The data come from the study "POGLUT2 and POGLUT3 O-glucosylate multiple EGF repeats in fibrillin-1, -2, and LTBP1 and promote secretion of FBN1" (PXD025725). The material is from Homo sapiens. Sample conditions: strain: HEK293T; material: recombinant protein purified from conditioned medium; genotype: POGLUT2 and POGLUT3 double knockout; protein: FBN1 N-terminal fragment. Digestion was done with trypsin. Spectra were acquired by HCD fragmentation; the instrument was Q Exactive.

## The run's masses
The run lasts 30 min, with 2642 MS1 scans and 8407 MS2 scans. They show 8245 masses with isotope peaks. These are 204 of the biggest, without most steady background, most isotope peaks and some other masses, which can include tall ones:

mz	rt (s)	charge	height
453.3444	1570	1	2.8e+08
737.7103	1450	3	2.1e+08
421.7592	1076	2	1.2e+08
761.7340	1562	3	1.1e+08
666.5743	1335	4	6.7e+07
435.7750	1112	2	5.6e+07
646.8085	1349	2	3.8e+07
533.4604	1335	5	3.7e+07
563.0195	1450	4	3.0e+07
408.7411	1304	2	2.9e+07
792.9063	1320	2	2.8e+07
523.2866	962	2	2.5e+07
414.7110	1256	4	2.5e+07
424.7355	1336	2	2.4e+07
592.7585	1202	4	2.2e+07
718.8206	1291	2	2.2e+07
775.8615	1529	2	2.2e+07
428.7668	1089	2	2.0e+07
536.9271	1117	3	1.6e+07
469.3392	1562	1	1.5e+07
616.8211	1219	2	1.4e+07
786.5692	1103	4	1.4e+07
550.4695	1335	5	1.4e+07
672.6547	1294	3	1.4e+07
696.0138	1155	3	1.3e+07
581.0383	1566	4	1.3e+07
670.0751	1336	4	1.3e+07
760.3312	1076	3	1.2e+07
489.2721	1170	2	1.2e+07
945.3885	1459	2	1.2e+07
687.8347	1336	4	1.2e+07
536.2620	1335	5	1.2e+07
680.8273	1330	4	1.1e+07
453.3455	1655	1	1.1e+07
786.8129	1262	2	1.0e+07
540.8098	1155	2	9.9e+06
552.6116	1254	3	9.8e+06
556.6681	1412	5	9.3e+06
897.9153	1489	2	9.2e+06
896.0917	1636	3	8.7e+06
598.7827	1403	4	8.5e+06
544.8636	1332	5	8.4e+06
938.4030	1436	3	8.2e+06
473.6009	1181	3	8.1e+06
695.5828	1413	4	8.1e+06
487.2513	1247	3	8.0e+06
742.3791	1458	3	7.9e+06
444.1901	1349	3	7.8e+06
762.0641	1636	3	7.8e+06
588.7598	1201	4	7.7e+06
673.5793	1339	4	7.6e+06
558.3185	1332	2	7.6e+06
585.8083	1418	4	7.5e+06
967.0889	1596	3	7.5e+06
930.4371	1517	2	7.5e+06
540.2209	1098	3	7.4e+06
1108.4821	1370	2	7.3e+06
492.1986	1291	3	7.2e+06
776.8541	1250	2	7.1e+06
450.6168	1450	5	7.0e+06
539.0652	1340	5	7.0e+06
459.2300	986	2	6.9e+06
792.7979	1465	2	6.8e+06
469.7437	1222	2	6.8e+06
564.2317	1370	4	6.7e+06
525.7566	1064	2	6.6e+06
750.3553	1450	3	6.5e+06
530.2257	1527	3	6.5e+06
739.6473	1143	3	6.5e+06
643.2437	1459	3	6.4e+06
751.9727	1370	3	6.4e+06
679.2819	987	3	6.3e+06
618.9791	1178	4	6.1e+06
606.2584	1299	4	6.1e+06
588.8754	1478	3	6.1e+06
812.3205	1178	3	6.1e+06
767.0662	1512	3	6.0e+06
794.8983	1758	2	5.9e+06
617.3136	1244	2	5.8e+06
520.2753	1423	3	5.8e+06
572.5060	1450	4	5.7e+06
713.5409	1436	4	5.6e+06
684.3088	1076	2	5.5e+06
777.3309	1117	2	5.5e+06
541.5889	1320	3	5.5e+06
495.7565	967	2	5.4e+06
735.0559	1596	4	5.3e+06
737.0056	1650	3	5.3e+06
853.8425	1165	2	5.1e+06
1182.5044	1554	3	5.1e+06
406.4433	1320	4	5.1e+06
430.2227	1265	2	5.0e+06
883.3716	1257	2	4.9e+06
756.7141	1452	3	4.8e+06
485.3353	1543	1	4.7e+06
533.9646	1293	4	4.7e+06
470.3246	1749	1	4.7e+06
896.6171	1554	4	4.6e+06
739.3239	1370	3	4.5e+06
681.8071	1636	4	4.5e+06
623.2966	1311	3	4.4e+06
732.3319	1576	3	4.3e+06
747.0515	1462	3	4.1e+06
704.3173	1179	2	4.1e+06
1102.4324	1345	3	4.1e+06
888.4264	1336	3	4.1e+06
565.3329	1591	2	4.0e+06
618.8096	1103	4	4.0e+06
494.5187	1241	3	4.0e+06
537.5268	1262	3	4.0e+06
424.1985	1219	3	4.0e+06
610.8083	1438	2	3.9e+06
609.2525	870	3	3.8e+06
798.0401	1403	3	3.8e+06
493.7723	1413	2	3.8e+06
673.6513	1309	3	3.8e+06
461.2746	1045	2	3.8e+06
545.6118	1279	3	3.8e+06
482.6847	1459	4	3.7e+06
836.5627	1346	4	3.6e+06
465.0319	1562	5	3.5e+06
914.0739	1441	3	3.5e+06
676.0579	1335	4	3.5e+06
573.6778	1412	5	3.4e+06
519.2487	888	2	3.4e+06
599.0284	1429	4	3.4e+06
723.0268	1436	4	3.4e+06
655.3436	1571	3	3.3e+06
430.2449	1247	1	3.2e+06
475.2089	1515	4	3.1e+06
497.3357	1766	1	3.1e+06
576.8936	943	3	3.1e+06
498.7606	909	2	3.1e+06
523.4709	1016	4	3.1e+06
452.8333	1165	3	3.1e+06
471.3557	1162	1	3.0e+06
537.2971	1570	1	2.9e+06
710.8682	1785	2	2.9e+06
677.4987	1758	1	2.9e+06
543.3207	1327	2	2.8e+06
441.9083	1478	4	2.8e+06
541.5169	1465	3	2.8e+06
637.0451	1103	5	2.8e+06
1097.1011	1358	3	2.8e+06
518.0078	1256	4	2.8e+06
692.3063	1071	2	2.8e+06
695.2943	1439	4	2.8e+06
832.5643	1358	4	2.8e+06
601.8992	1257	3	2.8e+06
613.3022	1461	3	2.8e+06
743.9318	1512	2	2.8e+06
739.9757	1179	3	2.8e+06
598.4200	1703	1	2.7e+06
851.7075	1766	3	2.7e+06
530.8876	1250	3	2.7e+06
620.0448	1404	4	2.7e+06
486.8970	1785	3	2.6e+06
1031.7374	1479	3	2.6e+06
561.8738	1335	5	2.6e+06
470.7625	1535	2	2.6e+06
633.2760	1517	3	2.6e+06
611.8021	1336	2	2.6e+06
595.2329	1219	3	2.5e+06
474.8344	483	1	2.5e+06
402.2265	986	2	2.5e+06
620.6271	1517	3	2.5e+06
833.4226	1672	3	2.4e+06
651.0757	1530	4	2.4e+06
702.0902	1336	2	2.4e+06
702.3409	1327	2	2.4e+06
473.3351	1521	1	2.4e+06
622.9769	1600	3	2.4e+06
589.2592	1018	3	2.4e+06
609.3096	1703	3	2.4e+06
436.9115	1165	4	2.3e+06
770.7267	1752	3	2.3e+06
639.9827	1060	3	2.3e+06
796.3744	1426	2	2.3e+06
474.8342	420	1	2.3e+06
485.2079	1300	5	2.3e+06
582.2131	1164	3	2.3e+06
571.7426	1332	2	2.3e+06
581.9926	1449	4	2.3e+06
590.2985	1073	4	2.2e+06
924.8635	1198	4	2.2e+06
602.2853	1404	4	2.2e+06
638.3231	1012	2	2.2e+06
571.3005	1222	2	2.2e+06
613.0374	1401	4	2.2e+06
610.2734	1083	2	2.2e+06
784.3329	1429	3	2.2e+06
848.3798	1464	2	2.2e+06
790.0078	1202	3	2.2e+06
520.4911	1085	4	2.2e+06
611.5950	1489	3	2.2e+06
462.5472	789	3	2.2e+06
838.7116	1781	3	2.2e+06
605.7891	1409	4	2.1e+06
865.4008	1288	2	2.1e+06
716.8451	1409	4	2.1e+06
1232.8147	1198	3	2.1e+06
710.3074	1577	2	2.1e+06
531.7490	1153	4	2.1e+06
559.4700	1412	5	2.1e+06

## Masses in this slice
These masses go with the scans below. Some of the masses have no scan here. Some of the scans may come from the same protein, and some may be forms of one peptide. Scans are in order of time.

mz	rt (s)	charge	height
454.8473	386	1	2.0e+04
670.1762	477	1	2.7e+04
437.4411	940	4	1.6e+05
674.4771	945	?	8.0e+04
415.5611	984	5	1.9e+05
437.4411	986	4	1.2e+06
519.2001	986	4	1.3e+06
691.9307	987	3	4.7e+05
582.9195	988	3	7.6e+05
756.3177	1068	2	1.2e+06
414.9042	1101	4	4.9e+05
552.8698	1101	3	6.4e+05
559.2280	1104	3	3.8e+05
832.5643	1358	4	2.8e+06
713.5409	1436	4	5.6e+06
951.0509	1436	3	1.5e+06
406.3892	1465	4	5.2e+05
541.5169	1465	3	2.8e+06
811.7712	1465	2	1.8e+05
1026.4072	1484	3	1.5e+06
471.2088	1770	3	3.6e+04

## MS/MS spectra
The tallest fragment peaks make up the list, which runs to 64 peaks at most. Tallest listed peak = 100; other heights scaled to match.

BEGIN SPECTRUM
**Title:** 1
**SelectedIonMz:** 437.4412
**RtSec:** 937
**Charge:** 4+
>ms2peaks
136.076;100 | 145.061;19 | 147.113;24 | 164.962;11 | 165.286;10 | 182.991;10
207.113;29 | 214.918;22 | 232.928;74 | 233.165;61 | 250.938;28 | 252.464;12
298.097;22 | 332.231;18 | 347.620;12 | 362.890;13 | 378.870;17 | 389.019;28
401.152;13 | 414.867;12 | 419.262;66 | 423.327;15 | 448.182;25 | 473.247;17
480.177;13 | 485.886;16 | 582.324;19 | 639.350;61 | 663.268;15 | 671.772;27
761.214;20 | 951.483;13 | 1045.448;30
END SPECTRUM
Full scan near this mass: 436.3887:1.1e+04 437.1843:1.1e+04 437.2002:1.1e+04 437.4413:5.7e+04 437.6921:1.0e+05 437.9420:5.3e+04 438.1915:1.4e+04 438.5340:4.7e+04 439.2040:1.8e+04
Top candidate: GSFIC[+57.0215]HC[+57.0215]DMGYSGKK
ID confidence: 99%
Protein: Fibrillin-1 (FBN1, P35555)
What each peak is: 136.076 imm(Y) | 419.262 y4 | 639.350 y6 | 1045.448 y9 | 671.772 y11++ | 448.182 y11+++ | 147.113 y1 | 298.097 internal C[+57.0215]H | 145.061 b2 | 582.324 y5 | 332.231 y3 | 485.886 y12+++ | 663.268 y11-NH3++ | 480.177 b8-H2O++

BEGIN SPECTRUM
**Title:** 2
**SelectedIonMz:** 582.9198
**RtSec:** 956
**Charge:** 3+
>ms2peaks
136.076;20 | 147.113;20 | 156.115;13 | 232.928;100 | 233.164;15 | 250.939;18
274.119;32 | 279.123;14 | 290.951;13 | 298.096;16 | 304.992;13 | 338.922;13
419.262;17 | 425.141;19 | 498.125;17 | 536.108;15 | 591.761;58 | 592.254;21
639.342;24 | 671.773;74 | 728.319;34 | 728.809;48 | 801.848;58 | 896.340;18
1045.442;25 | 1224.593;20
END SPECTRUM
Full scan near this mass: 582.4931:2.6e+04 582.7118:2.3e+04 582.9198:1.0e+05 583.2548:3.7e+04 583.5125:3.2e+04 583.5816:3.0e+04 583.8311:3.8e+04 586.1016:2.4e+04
Same neutral mass as scan 1, at another charge and at about the same time. Shared peaks include that scan's y1, y4, y6, y9 and y11++.
Top candidate: GSFIC[+57.0215]HC[+57.0215]DMGYSGKK
ID confidence: 99%
Protein: Fibrillin-1 (FBN1, P35555)
What each peak is: 671.773 y11++ | 801.848 y13++ | 591.761 y10++ | 728.319 y12++ | 274.119 b3-H2O | 1045.442 y9 | 639.342 y6 | 136.076 imm(Y) | 147.113 y1 | 419.262 y4 | 298.096 internal C[+57.0215]H

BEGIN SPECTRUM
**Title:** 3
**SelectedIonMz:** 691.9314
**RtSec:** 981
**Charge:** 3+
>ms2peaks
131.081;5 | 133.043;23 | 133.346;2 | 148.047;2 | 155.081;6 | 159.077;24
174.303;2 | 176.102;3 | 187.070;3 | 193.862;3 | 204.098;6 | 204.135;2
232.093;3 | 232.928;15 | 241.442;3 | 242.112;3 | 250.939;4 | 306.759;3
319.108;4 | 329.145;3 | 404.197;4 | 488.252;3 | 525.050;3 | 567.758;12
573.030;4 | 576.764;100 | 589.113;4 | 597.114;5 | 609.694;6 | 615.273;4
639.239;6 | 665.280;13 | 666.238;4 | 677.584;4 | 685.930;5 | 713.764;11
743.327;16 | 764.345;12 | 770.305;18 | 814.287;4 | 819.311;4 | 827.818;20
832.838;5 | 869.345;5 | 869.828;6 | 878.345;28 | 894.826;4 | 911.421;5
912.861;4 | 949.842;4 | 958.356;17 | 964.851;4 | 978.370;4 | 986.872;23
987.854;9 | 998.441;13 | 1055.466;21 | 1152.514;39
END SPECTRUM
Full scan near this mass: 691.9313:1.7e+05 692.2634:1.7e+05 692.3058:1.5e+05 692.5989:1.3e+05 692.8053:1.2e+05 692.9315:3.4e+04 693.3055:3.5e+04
Top candidate: TGC[+57.0215]TDINEC[+57.0215]EIGAHNC[+57.0215]GK with a calcium ion in place of two protons (+37.947 Da); the site is not settled
ID confidence: 90%
Protein: Fibrillin-1 (FBN1, P35555)
What each peak is: 878.345 y15++ | 159.077 b2 | 986.872 y17++ | 133.043 imm(C(cam)) | 827.818 y14++ | 770.305 y13++ | 958.356 y16++ | 743.327 y7 | 713.764 y12++ | 639.239 y16+++ | 869.828 y15-NH3++ | 869.345 y15-H2O++ | 685.930 p-H2O+++ | 131.081 a2 | 819.311 y14-NH3++ | 319.108 b3 | 949.842 y16-NH3++ | 615.273 y5 | 204.135 y2

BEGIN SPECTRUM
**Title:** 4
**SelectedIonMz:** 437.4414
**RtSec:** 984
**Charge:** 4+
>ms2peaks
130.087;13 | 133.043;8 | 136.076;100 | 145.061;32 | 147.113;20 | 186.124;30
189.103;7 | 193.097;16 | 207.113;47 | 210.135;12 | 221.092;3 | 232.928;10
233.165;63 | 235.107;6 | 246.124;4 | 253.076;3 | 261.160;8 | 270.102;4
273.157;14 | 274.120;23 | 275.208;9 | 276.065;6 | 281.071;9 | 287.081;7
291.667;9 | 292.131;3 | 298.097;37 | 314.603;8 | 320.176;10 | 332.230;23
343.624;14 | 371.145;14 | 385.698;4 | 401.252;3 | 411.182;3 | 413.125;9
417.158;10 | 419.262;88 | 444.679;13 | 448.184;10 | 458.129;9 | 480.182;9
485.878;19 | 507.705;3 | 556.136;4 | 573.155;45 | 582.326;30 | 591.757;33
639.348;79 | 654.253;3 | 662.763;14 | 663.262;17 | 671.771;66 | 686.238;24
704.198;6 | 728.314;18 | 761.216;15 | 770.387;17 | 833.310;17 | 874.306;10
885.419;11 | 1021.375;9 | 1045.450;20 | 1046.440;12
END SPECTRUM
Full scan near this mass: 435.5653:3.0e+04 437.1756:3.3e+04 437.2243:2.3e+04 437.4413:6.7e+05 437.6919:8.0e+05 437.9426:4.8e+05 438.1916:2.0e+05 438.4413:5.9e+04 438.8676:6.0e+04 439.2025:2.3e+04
Same precursor as scan 1. Shared peaks include scan 1's y3, y4, y5, y6, y9, y11++, y11+++ and y12+++.
Top candidate: GSFIC[+57.0215]HC[+57.0215]DMGYSGKK
ID confidence: 99%
Protein: Fibrillin-1 (FBN1, P35555)
What each peak is: 136.076 imm(Y) | 419.262 y4 | 639.348 y6 | 671.771 y11++ | 233.165 internal FI-CO | 207.113 internal SF-CO | 573.155 internal C[+57.0215]HC[+57.0215]D | 298.097 internal C[+57.0215]H | 591.757 y10++ | 145.061 b2 | 186.124 internal GK | 582.326 y5 | 332.230 y3 | 274.120 b3-H2O | 1045.450 y9 | 147.113 y1 | 485.878 y12+++ | 728.314 y12++ | 663.262 y11-NH3++ | 770.387 y7 | 193.097 internal GY-CO | 273.157 internal SGK | 662.763 y11-H2O++ | 130.087 y1-NH3 | 210.135 y4++ | 885.419 y8 | 448.184 y11+++ | 320.176 y6++ | 458.129 internal C[+57.0215]HC[+57.0215] | 480.182 b8-H2O++ | 413.125 internal HC[+57.0215]D | 291.667 y5++ | 275.208 y2 | 261.160 internal FI | 133.043 imm(C(cam)) | 276.065 internal C[+57.0215]D | 235.107 internal SF | 385.698 y7++ | 270.102 internal C[+57.0215]H-CO | 411.182 internal IC[+57.0215]H | 401.252 y4-H2O | 221.092 internal GY | 292.131 b3

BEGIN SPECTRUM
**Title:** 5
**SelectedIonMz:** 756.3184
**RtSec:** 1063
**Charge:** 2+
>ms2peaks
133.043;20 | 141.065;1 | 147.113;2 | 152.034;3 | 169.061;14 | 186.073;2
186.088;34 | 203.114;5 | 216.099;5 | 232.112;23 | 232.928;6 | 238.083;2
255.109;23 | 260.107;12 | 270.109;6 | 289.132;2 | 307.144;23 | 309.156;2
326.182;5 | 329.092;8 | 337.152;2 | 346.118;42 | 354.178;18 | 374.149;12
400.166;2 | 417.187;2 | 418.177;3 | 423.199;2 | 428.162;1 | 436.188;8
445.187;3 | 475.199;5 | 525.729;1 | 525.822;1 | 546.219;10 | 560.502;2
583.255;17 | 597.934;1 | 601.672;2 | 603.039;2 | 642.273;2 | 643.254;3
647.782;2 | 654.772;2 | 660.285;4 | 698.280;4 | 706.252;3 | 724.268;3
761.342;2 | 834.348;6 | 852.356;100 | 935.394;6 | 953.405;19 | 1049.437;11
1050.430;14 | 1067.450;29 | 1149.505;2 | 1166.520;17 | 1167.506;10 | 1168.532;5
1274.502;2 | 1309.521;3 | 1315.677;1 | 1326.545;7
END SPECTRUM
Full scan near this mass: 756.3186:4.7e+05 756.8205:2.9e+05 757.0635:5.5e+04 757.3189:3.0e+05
Top candidate: GQC[+57.0215]VNTPGDFEC[+57.0215]K
ID confidence: 99%
Protein: Fibrillin-1 (FBN1, P35555)
What each peak is: 852.356 y7 | 346.118 b3 | 186.088 b2 | 1067.450 y9 | 232.112 internal C[+57.0215]V-CO | 307.144 y2 | 133.043 imm(C(cam)) | 953.405 y8 | 583.255 y4 | 1166.520 y10 | 169.061 b2-NH3 | 1050.430 y9-NH3 | 260.107 internal C[+57.0215]V | 374.149 internal C[+57.0215]VN | 1049.437 y9-H2O | 546.219 internal PGDFE | 329.092 b3-NH3 | 436.188 y3 | 1326.545 y11 | 935.394 y8-H2O | 834.348 y7-H2O | 270.109 internal PGD | 475.199 internal C[+57.0215]VNT | 216.099 internal NT | 698.280 y5 | 660.285 b6 | 445.187 b4 | 643.254 b6-NH3 | 706.252 internal PGDFEC[+57.0215] | 1309.521 y11-NH3 | 418.177 y3-H2O | 147.113 y1 | 654.772 y11-H2O++ | 642.273 b6-H2O | 289.132 y2-H2O | 428.162 b4-NH3

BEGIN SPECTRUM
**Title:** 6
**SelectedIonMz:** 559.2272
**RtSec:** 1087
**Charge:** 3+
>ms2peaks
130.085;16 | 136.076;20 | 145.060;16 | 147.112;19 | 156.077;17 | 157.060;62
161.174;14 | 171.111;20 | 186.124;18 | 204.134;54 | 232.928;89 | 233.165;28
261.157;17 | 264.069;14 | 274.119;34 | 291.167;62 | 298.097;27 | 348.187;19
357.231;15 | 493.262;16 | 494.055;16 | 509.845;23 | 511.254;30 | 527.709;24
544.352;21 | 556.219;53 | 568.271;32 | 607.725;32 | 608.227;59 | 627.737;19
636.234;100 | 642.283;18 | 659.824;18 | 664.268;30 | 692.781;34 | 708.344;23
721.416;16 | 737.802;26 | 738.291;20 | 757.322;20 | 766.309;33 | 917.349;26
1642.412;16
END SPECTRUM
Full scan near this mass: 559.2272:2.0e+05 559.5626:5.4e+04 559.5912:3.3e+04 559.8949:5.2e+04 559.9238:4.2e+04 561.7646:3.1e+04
Compared with scan 1, the neutral mass is about 71.08 Da lighter. Recurring here: scan 1's b2 and y1. Shifted by that mass, divided by the ion's charge: that scan's y5 to 511.254, y11++ to 636.234 (y10++ here).
Top candidate: GSFIC[+57.0215]H[+57.0215]C[+57.0215]DMGYSGK
ID confidence: 75%
Other possibilities: anything else, probability 25%
Protein: Fibrillin-1 (FBN1, P35555), if the peptide is right
What each peak is: 636.234 y10++ | 291.167 y3 | 204.134 y2 | 556.219 y9++ | 274.119 b3-H2O | 692.781 y11++ | 766.309 y12++ | 511.254 y5 | 233.165 internal FI-CO | 917.349 y8 | 136.076 imm(Y) | 757.322 y7 | 147.112 y1 | 642.283 y6 | 186.124 y2-H2O | 261.157 internal FI | 130.085 y1-NH3 | 145.060 b2

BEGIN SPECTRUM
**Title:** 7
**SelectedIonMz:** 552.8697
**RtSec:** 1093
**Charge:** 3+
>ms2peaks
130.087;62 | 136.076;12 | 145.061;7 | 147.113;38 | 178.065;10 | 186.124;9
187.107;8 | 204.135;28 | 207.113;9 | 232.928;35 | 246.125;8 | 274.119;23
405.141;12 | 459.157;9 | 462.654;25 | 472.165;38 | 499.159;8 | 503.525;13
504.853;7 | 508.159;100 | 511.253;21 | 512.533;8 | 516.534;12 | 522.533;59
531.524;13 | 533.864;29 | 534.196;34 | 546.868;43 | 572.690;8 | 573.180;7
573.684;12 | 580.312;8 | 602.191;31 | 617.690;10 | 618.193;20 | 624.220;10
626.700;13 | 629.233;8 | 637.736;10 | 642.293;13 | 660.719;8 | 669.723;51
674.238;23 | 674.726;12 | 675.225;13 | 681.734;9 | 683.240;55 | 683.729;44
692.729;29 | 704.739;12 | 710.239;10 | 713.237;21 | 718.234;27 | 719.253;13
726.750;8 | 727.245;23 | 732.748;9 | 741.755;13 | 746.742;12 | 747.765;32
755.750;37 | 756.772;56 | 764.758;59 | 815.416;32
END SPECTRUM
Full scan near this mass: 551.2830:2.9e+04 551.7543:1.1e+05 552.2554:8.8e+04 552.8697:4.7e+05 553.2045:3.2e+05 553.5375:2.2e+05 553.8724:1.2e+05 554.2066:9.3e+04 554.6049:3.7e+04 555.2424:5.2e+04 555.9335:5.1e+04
Against scan 1, this peptide measures about 90.15 Da lighter. Shared peaks include scan 1's b2 and y1. Moved by the same mass, divided by the ion's charge: that scan's y11++ to 626.700 (y10++ here).
Top candidate: GSFIC[+57.0215]HC[+57.0215]DMGYSGK, carrying a calcium ion in place of two protons (+37.947 Da) at an undetermined site
ID confidence: 90%
Protein: Fibrillin-1 (FBN1, P35555)
What each peak is: 508.159 b8++ | 130.087 y1-NH3 | 756.772 y12++ | 683.240 y11++ | 683.729 b11++ | 546.868 p-H2O+++ | 147.113 y1 | 755.750 b13++ | 534.196 y13+++ isotope | 747.765 y12-H2O++ | 602.191 b10++ | 533.864 y13+++ | 204.135 y2 | 718.234 b12-H2O++ | 727.245 b12++ | 674.238 y11-H2O++ | 274.119 b3-H2O | 511.253 y5 | 618.193 y10-NH3++ | 626.700 y10++ | 642.293 y6 | 675.225 b11-H2O++ isotope | 573.684 b9++ | 136.076 imm(Y) | 746.742 b13-H2O++ | 674.726 b11-H2O++ | 617.690 y10-H2O++ | 186.124 y2-H2O | 187.107 y2-NH3 | 499.159 b8-H2O++ | 145.061 b2 | 504.853 y12+++

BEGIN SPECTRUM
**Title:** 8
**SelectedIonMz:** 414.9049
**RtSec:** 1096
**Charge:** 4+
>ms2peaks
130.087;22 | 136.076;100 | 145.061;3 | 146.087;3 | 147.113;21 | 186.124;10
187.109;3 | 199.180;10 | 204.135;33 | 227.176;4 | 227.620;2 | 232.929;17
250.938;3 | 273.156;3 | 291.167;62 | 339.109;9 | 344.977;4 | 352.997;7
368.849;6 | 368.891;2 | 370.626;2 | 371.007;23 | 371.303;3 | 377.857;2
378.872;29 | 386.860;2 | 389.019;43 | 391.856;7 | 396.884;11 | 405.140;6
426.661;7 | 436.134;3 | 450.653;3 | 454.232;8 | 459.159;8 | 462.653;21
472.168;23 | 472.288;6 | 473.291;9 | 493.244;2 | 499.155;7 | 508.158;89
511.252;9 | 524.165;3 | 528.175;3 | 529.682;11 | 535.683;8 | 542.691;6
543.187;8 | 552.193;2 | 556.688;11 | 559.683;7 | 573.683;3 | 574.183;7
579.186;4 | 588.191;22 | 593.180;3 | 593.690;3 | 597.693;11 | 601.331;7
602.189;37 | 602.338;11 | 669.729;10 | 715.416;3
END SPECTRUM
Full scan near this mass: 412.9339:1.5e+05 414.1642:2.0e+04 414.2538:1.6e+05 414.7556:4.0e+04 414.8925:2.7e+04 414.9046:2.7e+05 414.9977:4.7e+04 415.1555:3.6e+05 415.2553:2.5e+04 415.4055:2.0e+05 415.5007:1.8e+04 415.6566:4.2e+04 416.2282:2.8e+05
The same neutral mass and time as scan 7, whose b2, b8++, b9++, b10++, y2 and y5 are here too. So it is probably the same peptide, though this scan can't settle it alone.
Top candidate: unidentified

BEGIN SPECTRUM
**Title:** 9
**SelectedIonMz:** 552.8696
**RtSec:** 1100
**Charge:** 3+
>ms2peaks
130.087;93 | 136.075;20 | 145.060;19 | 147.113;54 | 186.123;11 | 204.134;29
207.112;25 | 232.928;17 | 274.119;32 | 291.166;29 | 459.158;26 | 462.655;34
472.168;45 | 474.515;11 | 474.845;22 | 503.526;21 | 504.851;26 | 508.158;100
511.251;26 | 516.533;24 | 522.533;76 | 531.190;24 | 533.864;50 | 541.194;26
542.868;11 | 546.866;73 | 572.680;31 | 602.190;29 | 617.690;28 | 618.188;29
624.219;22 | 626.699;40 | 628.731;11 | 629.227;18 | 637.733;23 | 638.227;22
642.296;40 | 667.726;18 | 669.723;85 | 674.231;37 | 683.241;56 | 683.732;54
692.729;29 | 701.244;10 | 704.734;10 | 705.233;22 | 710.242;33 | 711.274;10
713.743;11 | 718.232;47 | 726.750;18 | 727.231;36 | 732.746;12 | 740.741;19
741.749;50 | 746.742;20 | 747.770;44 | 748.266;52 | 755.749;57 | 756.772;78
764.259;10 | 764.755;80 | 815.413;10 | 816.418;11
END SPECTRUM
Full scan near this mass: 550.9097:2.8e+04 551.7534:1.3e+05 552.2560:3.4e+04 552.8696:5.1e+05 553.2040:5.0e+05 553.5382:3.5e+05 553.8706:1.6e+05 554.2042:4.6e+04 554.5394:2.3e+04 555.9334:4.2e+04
The same precursor as scan 7 and at about the same time. Recurring here: scan 7's y2, y5, y6, y10++, y11++, y12++, y12+++ and y13+++.
Top candidate: GSFIC[+57.0215]HC[+57.0215]DMGYSGK plus a calcium ion in place of two protons (+37.947 Da), site not determined
ID confidence: 90%
Protein: Fibrillin-1 (FBN1, P35555)
What each peak is: 508.158 b8++ | 130.087 y1-NH3 | 756.772 y12++ | 546.866 p-H2O+++ | 755.749 b13++ | 683.241 y11++ | 683.732 b11++ | 147.113 y1 | 748.266 y12-NH3++ | 533.864 y13+++ | 718.232 b12-H2O++ | 747.770 y12-H2O++ | 626.699 y10++ | 642.296 y6 | 674.231 y11-H2O++ | 727.231 b12++ | 274.119 b3-H2O | 618.188 y10-NH3++ | 602.190 b10++ | 291.166 y3 | 204.134 y2 | 617.690 y10-H2O++ | 504.851 y12+++ | 511.251 y5 | 746.742 b13-H2O++ | 136.075 imm(Y) | 145.060 b2 | 186.123 y2-H2O

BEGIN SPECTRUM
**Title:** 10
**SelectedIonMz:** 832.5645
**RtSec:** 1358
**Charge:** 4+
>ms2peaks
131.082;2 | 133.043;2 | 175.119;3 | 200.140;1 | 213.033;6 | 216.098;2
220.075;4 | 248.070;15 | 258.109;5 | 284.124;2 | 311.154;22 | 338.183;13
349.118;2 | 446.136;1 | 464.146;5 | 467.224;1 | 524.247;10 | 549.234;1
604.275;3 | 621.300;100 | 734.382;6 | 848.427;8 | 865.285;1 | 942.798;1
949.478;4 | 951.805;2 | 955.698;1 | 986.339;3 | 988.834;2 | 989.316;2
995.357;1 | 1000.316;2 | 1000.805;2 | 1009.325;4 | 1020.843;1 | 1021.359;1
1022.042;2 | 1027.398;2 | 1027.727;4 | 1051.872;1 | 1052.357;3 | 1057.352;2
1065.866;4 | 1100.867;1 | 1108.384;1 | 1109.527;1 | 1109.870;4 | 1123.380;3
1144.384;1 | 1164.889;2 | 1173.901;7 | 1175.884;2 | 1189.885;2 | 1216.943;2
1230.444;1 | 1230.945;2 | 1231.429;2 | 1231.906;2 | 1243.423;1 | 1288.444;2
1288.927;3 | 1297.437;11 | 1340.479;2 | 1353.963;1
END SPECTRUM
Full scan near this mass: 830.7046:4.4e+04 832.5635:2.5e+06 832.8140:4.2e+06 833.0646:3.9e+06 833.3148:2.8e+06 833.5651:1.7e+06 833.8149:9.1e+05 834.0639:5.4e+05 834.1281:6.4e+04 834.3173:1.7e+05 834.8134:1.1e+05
Top candidate: SC[+57.0215]TDIDEC[+57.0215]EDNPNIC[+57.0215]DGGQC[+57.0215]TNIPGEYR with a calcium ion in place of two protons (+37.947 Da); the site is not settled
ID confidence: 40%
Other possibilities: anything else, probability 60%
Protein: Fibrillin-1 (FBN1, P35555), if the peptide is right
What each peak is: 621.300 y5 | 311.154 y5++ | 248.070 b2 | 338.183 y2 | 524.247 y4 | 848.427 y7 | 734.382 y6 | 464.146 b4 | 220.075 a2 | 949.478 y8 | 604.275 y5-NH3 | 175.119 y1 | 133.043 imm(C(cam)) | 284.124 internal PGE | 216.098 internal TN | 349.118 b3 | 446.136 b4-H2O | 467.224 y3

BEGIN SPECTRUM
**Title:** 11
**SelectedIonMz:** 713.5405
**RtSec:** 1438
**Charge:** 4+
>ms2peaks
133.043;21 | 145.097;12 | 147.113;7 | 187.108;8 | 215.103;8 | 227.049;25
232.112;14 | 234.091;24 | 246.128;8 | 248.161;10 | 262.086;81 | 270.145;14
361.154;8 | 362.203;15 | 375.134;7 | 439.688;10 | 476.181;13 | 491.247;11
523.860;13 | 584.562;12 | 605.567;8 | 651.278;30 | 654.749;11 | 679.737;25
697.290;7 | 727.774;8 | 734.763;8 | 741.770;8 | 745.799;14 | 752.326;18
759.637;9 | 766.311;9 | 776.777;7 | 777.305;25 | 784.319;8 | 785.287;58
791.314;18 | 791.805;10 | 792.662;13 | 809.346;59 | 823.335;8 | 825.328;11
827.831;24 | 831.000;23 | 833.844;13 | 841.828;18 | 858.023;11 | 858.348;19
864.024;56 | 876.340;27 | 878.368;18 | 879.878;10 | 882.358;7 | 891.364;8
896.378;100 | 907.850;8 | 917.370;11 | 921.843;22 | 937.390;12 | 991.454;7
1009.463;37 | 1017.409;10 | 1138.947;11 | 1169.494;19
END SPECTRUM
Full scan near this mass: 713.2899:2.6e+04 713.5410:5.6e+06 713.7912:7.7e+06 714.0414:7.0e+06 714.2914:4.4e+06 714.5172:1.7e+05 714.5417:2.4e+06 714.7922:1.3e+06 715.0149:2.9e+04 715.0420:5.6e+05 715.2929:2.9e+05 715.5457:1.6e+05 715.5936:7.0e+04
Top candidate: no confident match

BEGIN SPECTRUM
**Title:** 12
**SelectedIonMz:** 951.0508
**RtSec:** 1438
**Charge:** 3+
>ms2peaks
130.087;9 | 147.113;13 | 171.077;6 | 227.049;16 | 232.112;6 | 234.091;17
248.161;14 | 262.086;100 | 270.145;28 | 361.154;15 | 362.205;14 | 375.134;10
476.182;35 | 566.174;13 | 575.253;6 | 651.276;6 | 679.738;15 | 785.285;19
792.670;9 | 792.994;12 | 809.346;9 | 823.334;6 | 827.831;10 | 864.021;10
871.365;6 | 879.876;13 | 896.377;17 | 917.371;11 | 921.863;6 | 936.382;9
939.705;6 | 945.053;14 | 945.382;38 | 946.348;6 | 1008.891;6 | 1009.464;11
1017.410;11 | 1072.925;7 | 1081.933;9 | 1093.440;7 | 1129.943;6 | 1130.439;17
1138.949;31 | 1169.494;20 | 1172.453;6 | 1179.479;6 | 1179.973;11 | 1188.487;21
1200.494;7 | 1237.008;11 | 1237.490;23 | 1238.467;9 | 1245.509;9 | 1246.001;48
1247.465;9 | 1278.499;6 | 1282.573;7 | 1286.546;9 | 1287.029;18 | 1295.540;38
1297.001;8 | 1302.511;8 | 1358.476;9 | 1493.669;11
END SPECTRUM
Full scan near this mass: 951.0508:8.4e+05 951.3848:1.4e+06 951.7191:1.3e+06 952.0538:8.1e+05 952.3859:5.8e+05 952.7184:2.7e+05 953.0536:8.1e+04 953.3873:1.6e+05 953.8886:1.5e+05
Top candidate: no peptide assigned

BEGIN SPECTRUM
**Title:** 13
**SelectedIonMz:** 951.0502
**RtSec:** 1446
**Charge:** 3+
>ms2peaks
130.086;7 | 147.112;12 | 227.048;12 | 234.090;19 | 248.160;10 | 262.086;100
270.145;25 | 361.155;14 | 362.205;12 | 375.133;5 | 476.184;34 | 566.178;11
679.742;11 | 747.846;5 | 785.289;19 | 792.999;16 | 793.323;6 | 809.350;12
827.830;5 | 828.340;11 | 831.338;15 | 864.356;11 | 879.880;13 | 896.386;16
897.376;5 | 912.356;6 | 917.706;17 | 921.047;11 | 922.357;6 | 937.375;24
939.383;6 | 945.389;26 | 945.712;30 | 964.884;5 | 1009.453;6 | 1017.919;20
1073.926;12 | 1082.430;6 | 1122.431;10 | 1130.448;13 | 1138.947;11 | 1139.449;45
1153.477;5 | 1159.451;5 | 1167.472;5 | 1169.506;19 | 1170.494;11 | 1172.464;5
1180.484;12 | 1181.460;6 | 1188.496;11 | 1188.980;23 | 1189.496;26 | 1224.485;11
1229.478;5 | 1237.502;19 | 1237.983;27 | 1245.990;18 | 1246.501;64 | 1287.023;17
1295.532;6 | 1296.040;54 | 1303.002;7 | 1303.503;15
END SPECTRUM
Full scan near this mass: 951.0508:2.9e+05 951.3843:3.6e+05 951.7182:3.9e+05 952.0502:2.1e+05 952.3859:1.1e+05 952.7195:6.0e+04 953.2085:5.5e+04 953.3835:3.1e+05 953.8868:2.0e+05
Top candidate: TC[+57.0215]VDVNEC[+57.0215]DLNPNIC[+57.0215]LSGTC[+57.0215]ENTK + a calcium ion in place of two protons (+37.947 Da) (site open)
ID confidence: 90%
Protein: Fibrillin-1 (FBN1, P35555)
What each peak is: 262.086 b2 | 476.184 b4 | 945.389 p-NH3+++ | 937.375 y16++ | 234.090 a2 | 1237.502 y21-NH3++ | 1169.506 y10 | 1245.990 y21++ | 1287.023 y22-NH3++ | 896.386 y8 | 361.155 b3 | 1130.448 y19-NH3++ | 362.205 y3 | 809.350 y7 | 147.112 y1 | 1138.947 y19++ | 1188.496 y20++ | 248.160 y2 | 130.086 y1-NH3 | 1009.453 y9 | 1295.532 y22++ | 375.133 internal C[+57.0215]VD

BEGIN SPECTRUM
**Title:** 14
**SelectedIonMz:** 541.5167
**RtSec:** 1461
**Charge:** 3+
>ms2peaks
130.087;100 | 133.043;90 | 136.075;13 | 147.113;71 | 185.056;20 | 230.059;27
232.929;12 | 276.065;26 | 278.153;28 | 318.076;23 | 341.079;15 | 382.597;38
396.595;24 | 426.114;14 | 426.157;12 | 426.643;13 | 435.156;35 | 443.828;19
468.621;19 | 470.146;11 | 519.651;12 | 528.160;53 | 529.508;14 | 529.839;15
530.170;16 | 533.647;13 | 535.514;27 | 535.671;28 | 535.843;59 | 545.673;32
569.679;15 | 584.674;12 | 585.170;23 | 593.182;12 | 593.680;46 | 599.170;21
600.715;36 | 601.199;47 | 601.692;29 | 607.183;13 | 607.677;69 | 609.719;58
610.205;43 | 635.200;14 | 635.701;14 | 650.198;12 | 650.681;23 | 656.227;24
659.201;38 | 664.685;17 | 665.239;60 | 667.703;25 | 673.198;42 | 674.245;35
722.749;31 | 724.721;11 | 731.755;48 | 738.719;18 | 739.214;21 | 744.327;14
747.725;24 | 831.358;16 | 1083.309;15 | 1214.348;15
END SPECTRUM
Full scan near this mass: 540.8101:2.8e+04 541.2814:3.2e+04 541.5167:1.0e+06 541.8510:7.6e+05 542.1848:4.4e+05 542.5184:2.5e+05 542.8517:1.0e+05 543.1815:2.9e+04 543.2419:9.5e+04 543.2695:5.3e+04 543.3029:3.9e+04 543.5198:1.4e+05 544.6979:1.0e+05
Top candidate: C[+57.0215]DEGYESGFMMMK and a calcium ion in place of two protons (+37.947 Da), position not fixed by the fragments
ID confidence: 90%
Protein: Fibrillin-1 (FBN1, P35555)
What each peak is: 130.087 y1-NH3 | 133.043 a1 | 147.113 y1 | 665.239 y11-H2O++ | 535.843 p-NH3+++ | 609.719 y10++ | 731.755 y12++ | 600.715 y10-H2O++ | 674.245 y11++ | 722.749 y12-H2O++ | 278.153 y2 | 535.514 p-H2O+++ | 276.065 b2 | 831.358 y7 | 1083.309 b9 | 1214.348 b10 | 744.327 y6 | 136.075 imm(Y) | 607.183 b5-H2O

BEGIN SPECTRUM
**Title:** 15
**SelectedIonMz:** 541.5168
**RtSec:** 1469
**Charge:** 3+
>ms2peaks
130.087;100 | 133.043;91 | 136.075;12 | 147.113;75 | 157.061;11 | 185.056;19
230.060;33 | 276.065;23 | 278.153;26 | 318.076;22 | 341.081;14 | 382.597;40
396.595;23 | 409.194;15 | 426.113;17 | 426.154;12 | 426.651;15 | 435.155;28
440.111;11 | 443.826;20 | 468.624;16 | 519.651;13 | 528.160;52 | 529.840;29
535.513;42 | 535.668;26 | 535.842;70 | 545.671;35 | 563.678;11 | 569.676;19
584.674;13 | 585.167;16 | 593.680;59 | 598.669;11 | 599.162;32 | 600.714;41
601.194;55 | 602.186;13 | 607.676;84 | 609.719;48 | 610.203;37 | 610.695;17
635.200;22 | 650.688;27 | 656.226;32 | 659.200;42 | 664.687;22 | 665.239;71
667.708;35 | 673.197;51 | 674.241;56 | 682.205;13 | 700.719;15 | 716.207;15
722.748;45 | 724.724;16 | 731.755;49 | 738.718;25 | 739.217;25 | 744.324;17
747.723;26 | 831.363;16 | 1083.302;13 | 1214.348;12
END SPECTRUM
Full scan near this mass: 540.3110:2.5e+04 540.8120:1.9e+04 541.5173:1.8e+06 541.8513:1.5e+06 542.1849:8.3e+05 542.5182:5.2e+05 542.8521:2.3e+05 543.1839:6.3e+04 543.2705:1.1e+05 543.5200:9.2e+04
The same precursor as scan 14 and at about the same time. A modification may sit on another residue here, which would move the fragments between the two sites. Shared peaks include that scan's b9, b10, y1, y2, y6, y7, y11++ and y12++.
Top candidate: C[+57.0215]DEGYESGFMMMK with a calcium ion in place of two protons (+37.947 Da); the site is not settled
ID confidence: 90%
Protein: Fibrillin-1 (FBN1, P35555)
What each peak is: 130.087 y1-NH3 | 133.043 a1 | 147.113 y1 | 665.239 y11-H2O++ | 535.842 p-NH3+++ | 674.241 y11++ | 731.755 y12++ | 722.748 y12-H2O++ | 535.513 p-H2O+++ | 278.153 y2 | 276.065 b2 | 744.324 y6 | 831.363 y7 | 409.194 y3 | 1083.302 b9 | 136.075 imm(Y) | 1214.348 b10

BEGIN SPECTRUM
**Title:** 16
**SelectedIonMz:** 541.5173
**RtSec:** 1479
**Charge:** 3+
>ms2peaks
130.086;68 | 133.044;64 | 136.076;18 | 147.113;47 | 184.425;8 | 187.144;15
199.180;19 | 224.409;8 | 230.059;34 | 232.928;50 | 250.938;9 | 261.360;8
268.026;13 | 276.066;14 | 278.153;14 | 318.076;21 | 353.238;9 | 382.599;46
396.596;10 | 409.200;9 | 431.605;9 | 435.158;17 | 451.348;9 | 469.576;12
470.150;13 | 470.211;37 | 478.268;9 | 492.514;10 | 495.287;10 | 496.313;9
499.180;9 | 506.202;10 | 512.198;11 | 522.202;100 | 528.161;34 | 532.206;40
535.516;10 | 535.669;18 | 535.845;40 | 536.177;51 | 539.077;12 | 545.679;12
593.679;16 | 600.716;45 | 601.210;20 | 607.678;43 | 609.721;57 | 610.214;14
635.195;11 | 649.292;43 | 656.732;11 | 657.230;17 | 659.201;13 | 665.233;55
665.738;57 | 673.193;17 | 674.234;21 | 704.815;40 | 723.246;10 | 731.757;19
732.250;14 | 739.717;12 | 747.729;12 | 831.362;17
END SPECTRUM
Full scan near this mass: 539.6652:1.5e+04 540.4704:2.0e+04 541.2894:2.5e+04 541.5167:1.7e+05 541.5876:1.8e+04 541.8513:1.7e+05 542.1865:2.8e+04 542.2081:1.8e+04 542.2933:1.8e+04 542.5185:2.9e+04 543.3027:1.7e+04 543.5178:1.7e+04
Same precursor as scan 15 and at about the same time. A modification may sit on another residue here, which would move the fragments between the two sites. Shared peaks include that scan's b2, y1, y2, y3, y7, y11++ and y12++.
Top candidate: C[+57.0215]DEGYESGFMMMK with a calcium ion in place of two protons (+37.947 Da); the site is not settled
ID confidence: 90%
Protein: Fibrillin-1 (FBN1, P35555)
What each peak is: 130.086 y1-NH3 | 133.044 a1 | 609.721 y10++ | 665.738 y11-NH3++ | 665.233 y11-H2O++ | 536.177 p-NH3+++ isotope | 147.113 y1 | 600.716 y10-H2O++ | 535.845 p-NH3+++ | 674.234 y11++ | 601.210 y10-NH3++ | 731.757 y12++ | 136.076 imm(Y) | 831.362 y7 | 278.153 y2 | 276.066 b2 | 535.516 p-H2O+++ | 723.246 y12-NH3++ | 409.200 y3

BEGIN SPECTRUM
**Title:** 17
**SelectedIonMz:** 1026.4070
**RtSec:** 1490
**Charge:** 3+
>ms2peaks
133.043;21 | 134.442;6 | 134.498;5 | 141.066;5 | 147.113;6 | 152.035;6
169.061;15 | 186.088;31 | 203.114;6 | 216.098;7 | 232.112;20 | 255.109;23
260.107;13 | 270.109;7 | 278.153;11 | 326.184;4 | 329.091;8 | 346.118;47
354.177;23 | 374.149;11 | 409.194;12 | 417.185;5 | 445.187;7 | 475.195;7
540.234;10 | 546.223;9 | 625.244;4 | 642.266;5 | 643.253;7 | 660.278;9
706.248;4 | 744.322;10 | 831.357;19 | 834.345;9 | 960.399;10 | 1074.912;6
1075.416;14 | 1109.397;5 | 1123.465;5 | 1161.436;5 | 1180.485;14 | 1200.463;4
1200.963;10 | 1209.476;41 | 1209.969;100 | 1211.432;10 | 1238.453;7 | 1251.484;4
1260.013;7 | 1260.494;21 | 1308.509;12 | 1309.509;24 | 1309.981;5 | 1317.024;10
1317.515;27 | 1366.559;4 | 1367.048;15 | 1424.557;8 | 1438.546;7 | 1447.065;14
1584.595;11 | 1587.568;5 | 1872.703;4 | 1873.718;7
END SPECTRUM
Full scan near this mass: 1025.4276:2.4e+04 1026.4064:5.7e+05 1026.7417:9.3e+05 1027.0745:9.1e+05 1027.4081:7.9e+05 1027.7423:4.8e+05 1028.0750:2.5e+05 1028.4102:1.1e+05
Compared with scan 5, the neutral mass is about 1565.58 Da heavier. Recurring here: that scan's b2, b3, b4, b6 and y1. Moved by the same mass: scan 5's y2 to 1872.703 (y15 here).
Top candidate: GQC[+57.0215]VNTPGDFEC[+57.0215]KC[+57.0215]DEGYESGFMMMK
ID confidence: 99%
Protein: Fibrillin-1 (FBN1, P35555)
What each peak is: 1209.969 y20++ isotope | 346.118 b3 | 1209.476 y20++ | 186.088 b2 | 133.043 imm(C(cam)) | 1260.494 b22-H2O++ | 232.112 internal C[+57.0215]V-CO | 831.357 y7 | 169.061 b2-NH3 | 1180.485 y10 | 1075.416 y17++ isotope | 260.107 internal C[+57.0215]V | 409.194 y3 | 1308.509 y22-NH3++ | 374.149 internal C[+57.0215]VN | 1584.595 y13 | 278.153 y2 | 540.234 y4 | 960.399 y8 | 1200.963 y20-NH3++ | 744.322 y6 | 660.278 b6 | 546.223 internal PGDFE | 329.091 b3-NH3 | 1424.557 y12 | 643.253 b6-NH3 | 216.098 internal NT | 475.195 internal C[+57.0215]VNT | 1873.718 y15 isotope | 270.109 internal PGD | 445.187 b4 | 147.113 y1 | 1074.912 y17++ | 1123.465 y9 | 642.266 b6-H2O | 1872.703 y15 | 706.248 internal PGDFEC[+57.0215] | 1251.484 y21-NH3++ | 1200.463 y20-H2O++

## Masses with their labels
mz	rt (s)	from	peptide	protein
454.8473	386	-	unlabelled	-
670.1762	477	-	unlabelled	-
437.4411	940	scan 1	GSFIC[+57.0215]HC[+57.0215]DMGYSGKK	FBN1
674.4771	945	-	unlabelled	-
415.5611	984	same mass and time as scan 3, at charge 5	TGC[+57.0215]TDINEC[+57.0215]EIGAHNC[+57.0215]GK, carrying a calcium ion in place of two protons (+37.947 Da) at an undetermined site	FBN1
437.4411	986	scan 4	GSFIC[+57.0215]HC[+57.0215]DMGYSGKK	FBN1
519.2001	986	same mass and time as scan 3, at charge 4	TGC[+57.0215]TDINEC[+57.0215]EIGAHNC[+57.0215]GK plus a calcium ion in place of two protons (+37.947 Da), site not determined	FBN1
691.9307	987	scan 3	TGC[+57.0215]TDINEC[+57.0215]EIGAHNC[+57.0215]GK with a calcium ion in place of two protons (+37.947 Da) (unlocalised)	FBN1
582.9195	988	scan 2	GSFIC[+57.0215]HC[+57.0215]DMGYSGKK	FBN1
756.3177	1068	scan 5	GQC[+57.0215]VNTPGDFEC[+57.0215]K	FBN1
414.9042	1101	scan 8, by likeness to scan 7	GSFIC[+57.0215]HC[+57.0215]DMGYSGK and a calcium ion in place of two protons (+37.947 Da), position not fixed by the fragments	FBN1
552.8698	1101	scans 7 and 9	GSFIC[+57.0215]HC[+57.0215]DMGYSGK and a calcium ion in place of two protons (+37.947 Da), position not fixed by the fragments	FBN1
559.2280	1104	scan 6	GSFIC[+57.0215]H[+57.0215]C[+57.0215]DMGYSGK (uncertain)	FBN1, if the peptide is right
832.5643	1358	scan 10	SC[+57.0215]TDIDEC[+57.0215]EDNPNIC[+57.0215]DGGQC[+57.0215]TNIPGEYR with a calcium ion in place of two protons (+37.947 Da) (unlocalised) (only a guess)	FBN1, if the peptide is right
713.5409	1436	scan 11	unlabelled	-
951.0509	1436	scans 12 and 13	TC[+57.0215]VDVNEC[+57.0215]DLNPNIC[+57.0215]LSGTC[+57.0215]ENTK, carrying a calcium ion in place of two protons (+37.947 Da) at an undetermined site	FBN1
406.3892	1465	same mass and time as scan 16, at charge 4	C[+57.0215]DEGYESGFMMMK plus a calcium ion in place of two protons (+37.947 Da), site not determined	FBN1
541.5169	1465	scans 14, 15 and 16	C[+57.0215]DEGYESGFMMMK plus a calcium ion in place of two protons (+37.947 Da), site not determined	FBN1
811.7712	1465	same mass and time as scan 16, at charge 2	C[+57.0215]DEGYESGFMMMK + a calcium ion in place of two protons (+37.947 Da) (site open)	FBN1
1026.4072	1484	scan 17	GQC[+57.0215]VNTPGDFEC[+57.0215]KC[+57.0215]DEGYESGFMMMK	FBN1
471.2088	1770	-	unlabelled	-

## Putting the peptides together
- Scans 1, 2, 3, 4, 5, 7, 9, 13, 14, 15, 16 and 17: 7 peptides of Fibrillin-1 (FBN1, P35555). These scans cover residues 1084-1109, 1277-1315 and 1318-1335 of its 2871 residues. Scans 6 and 10 may belong here too.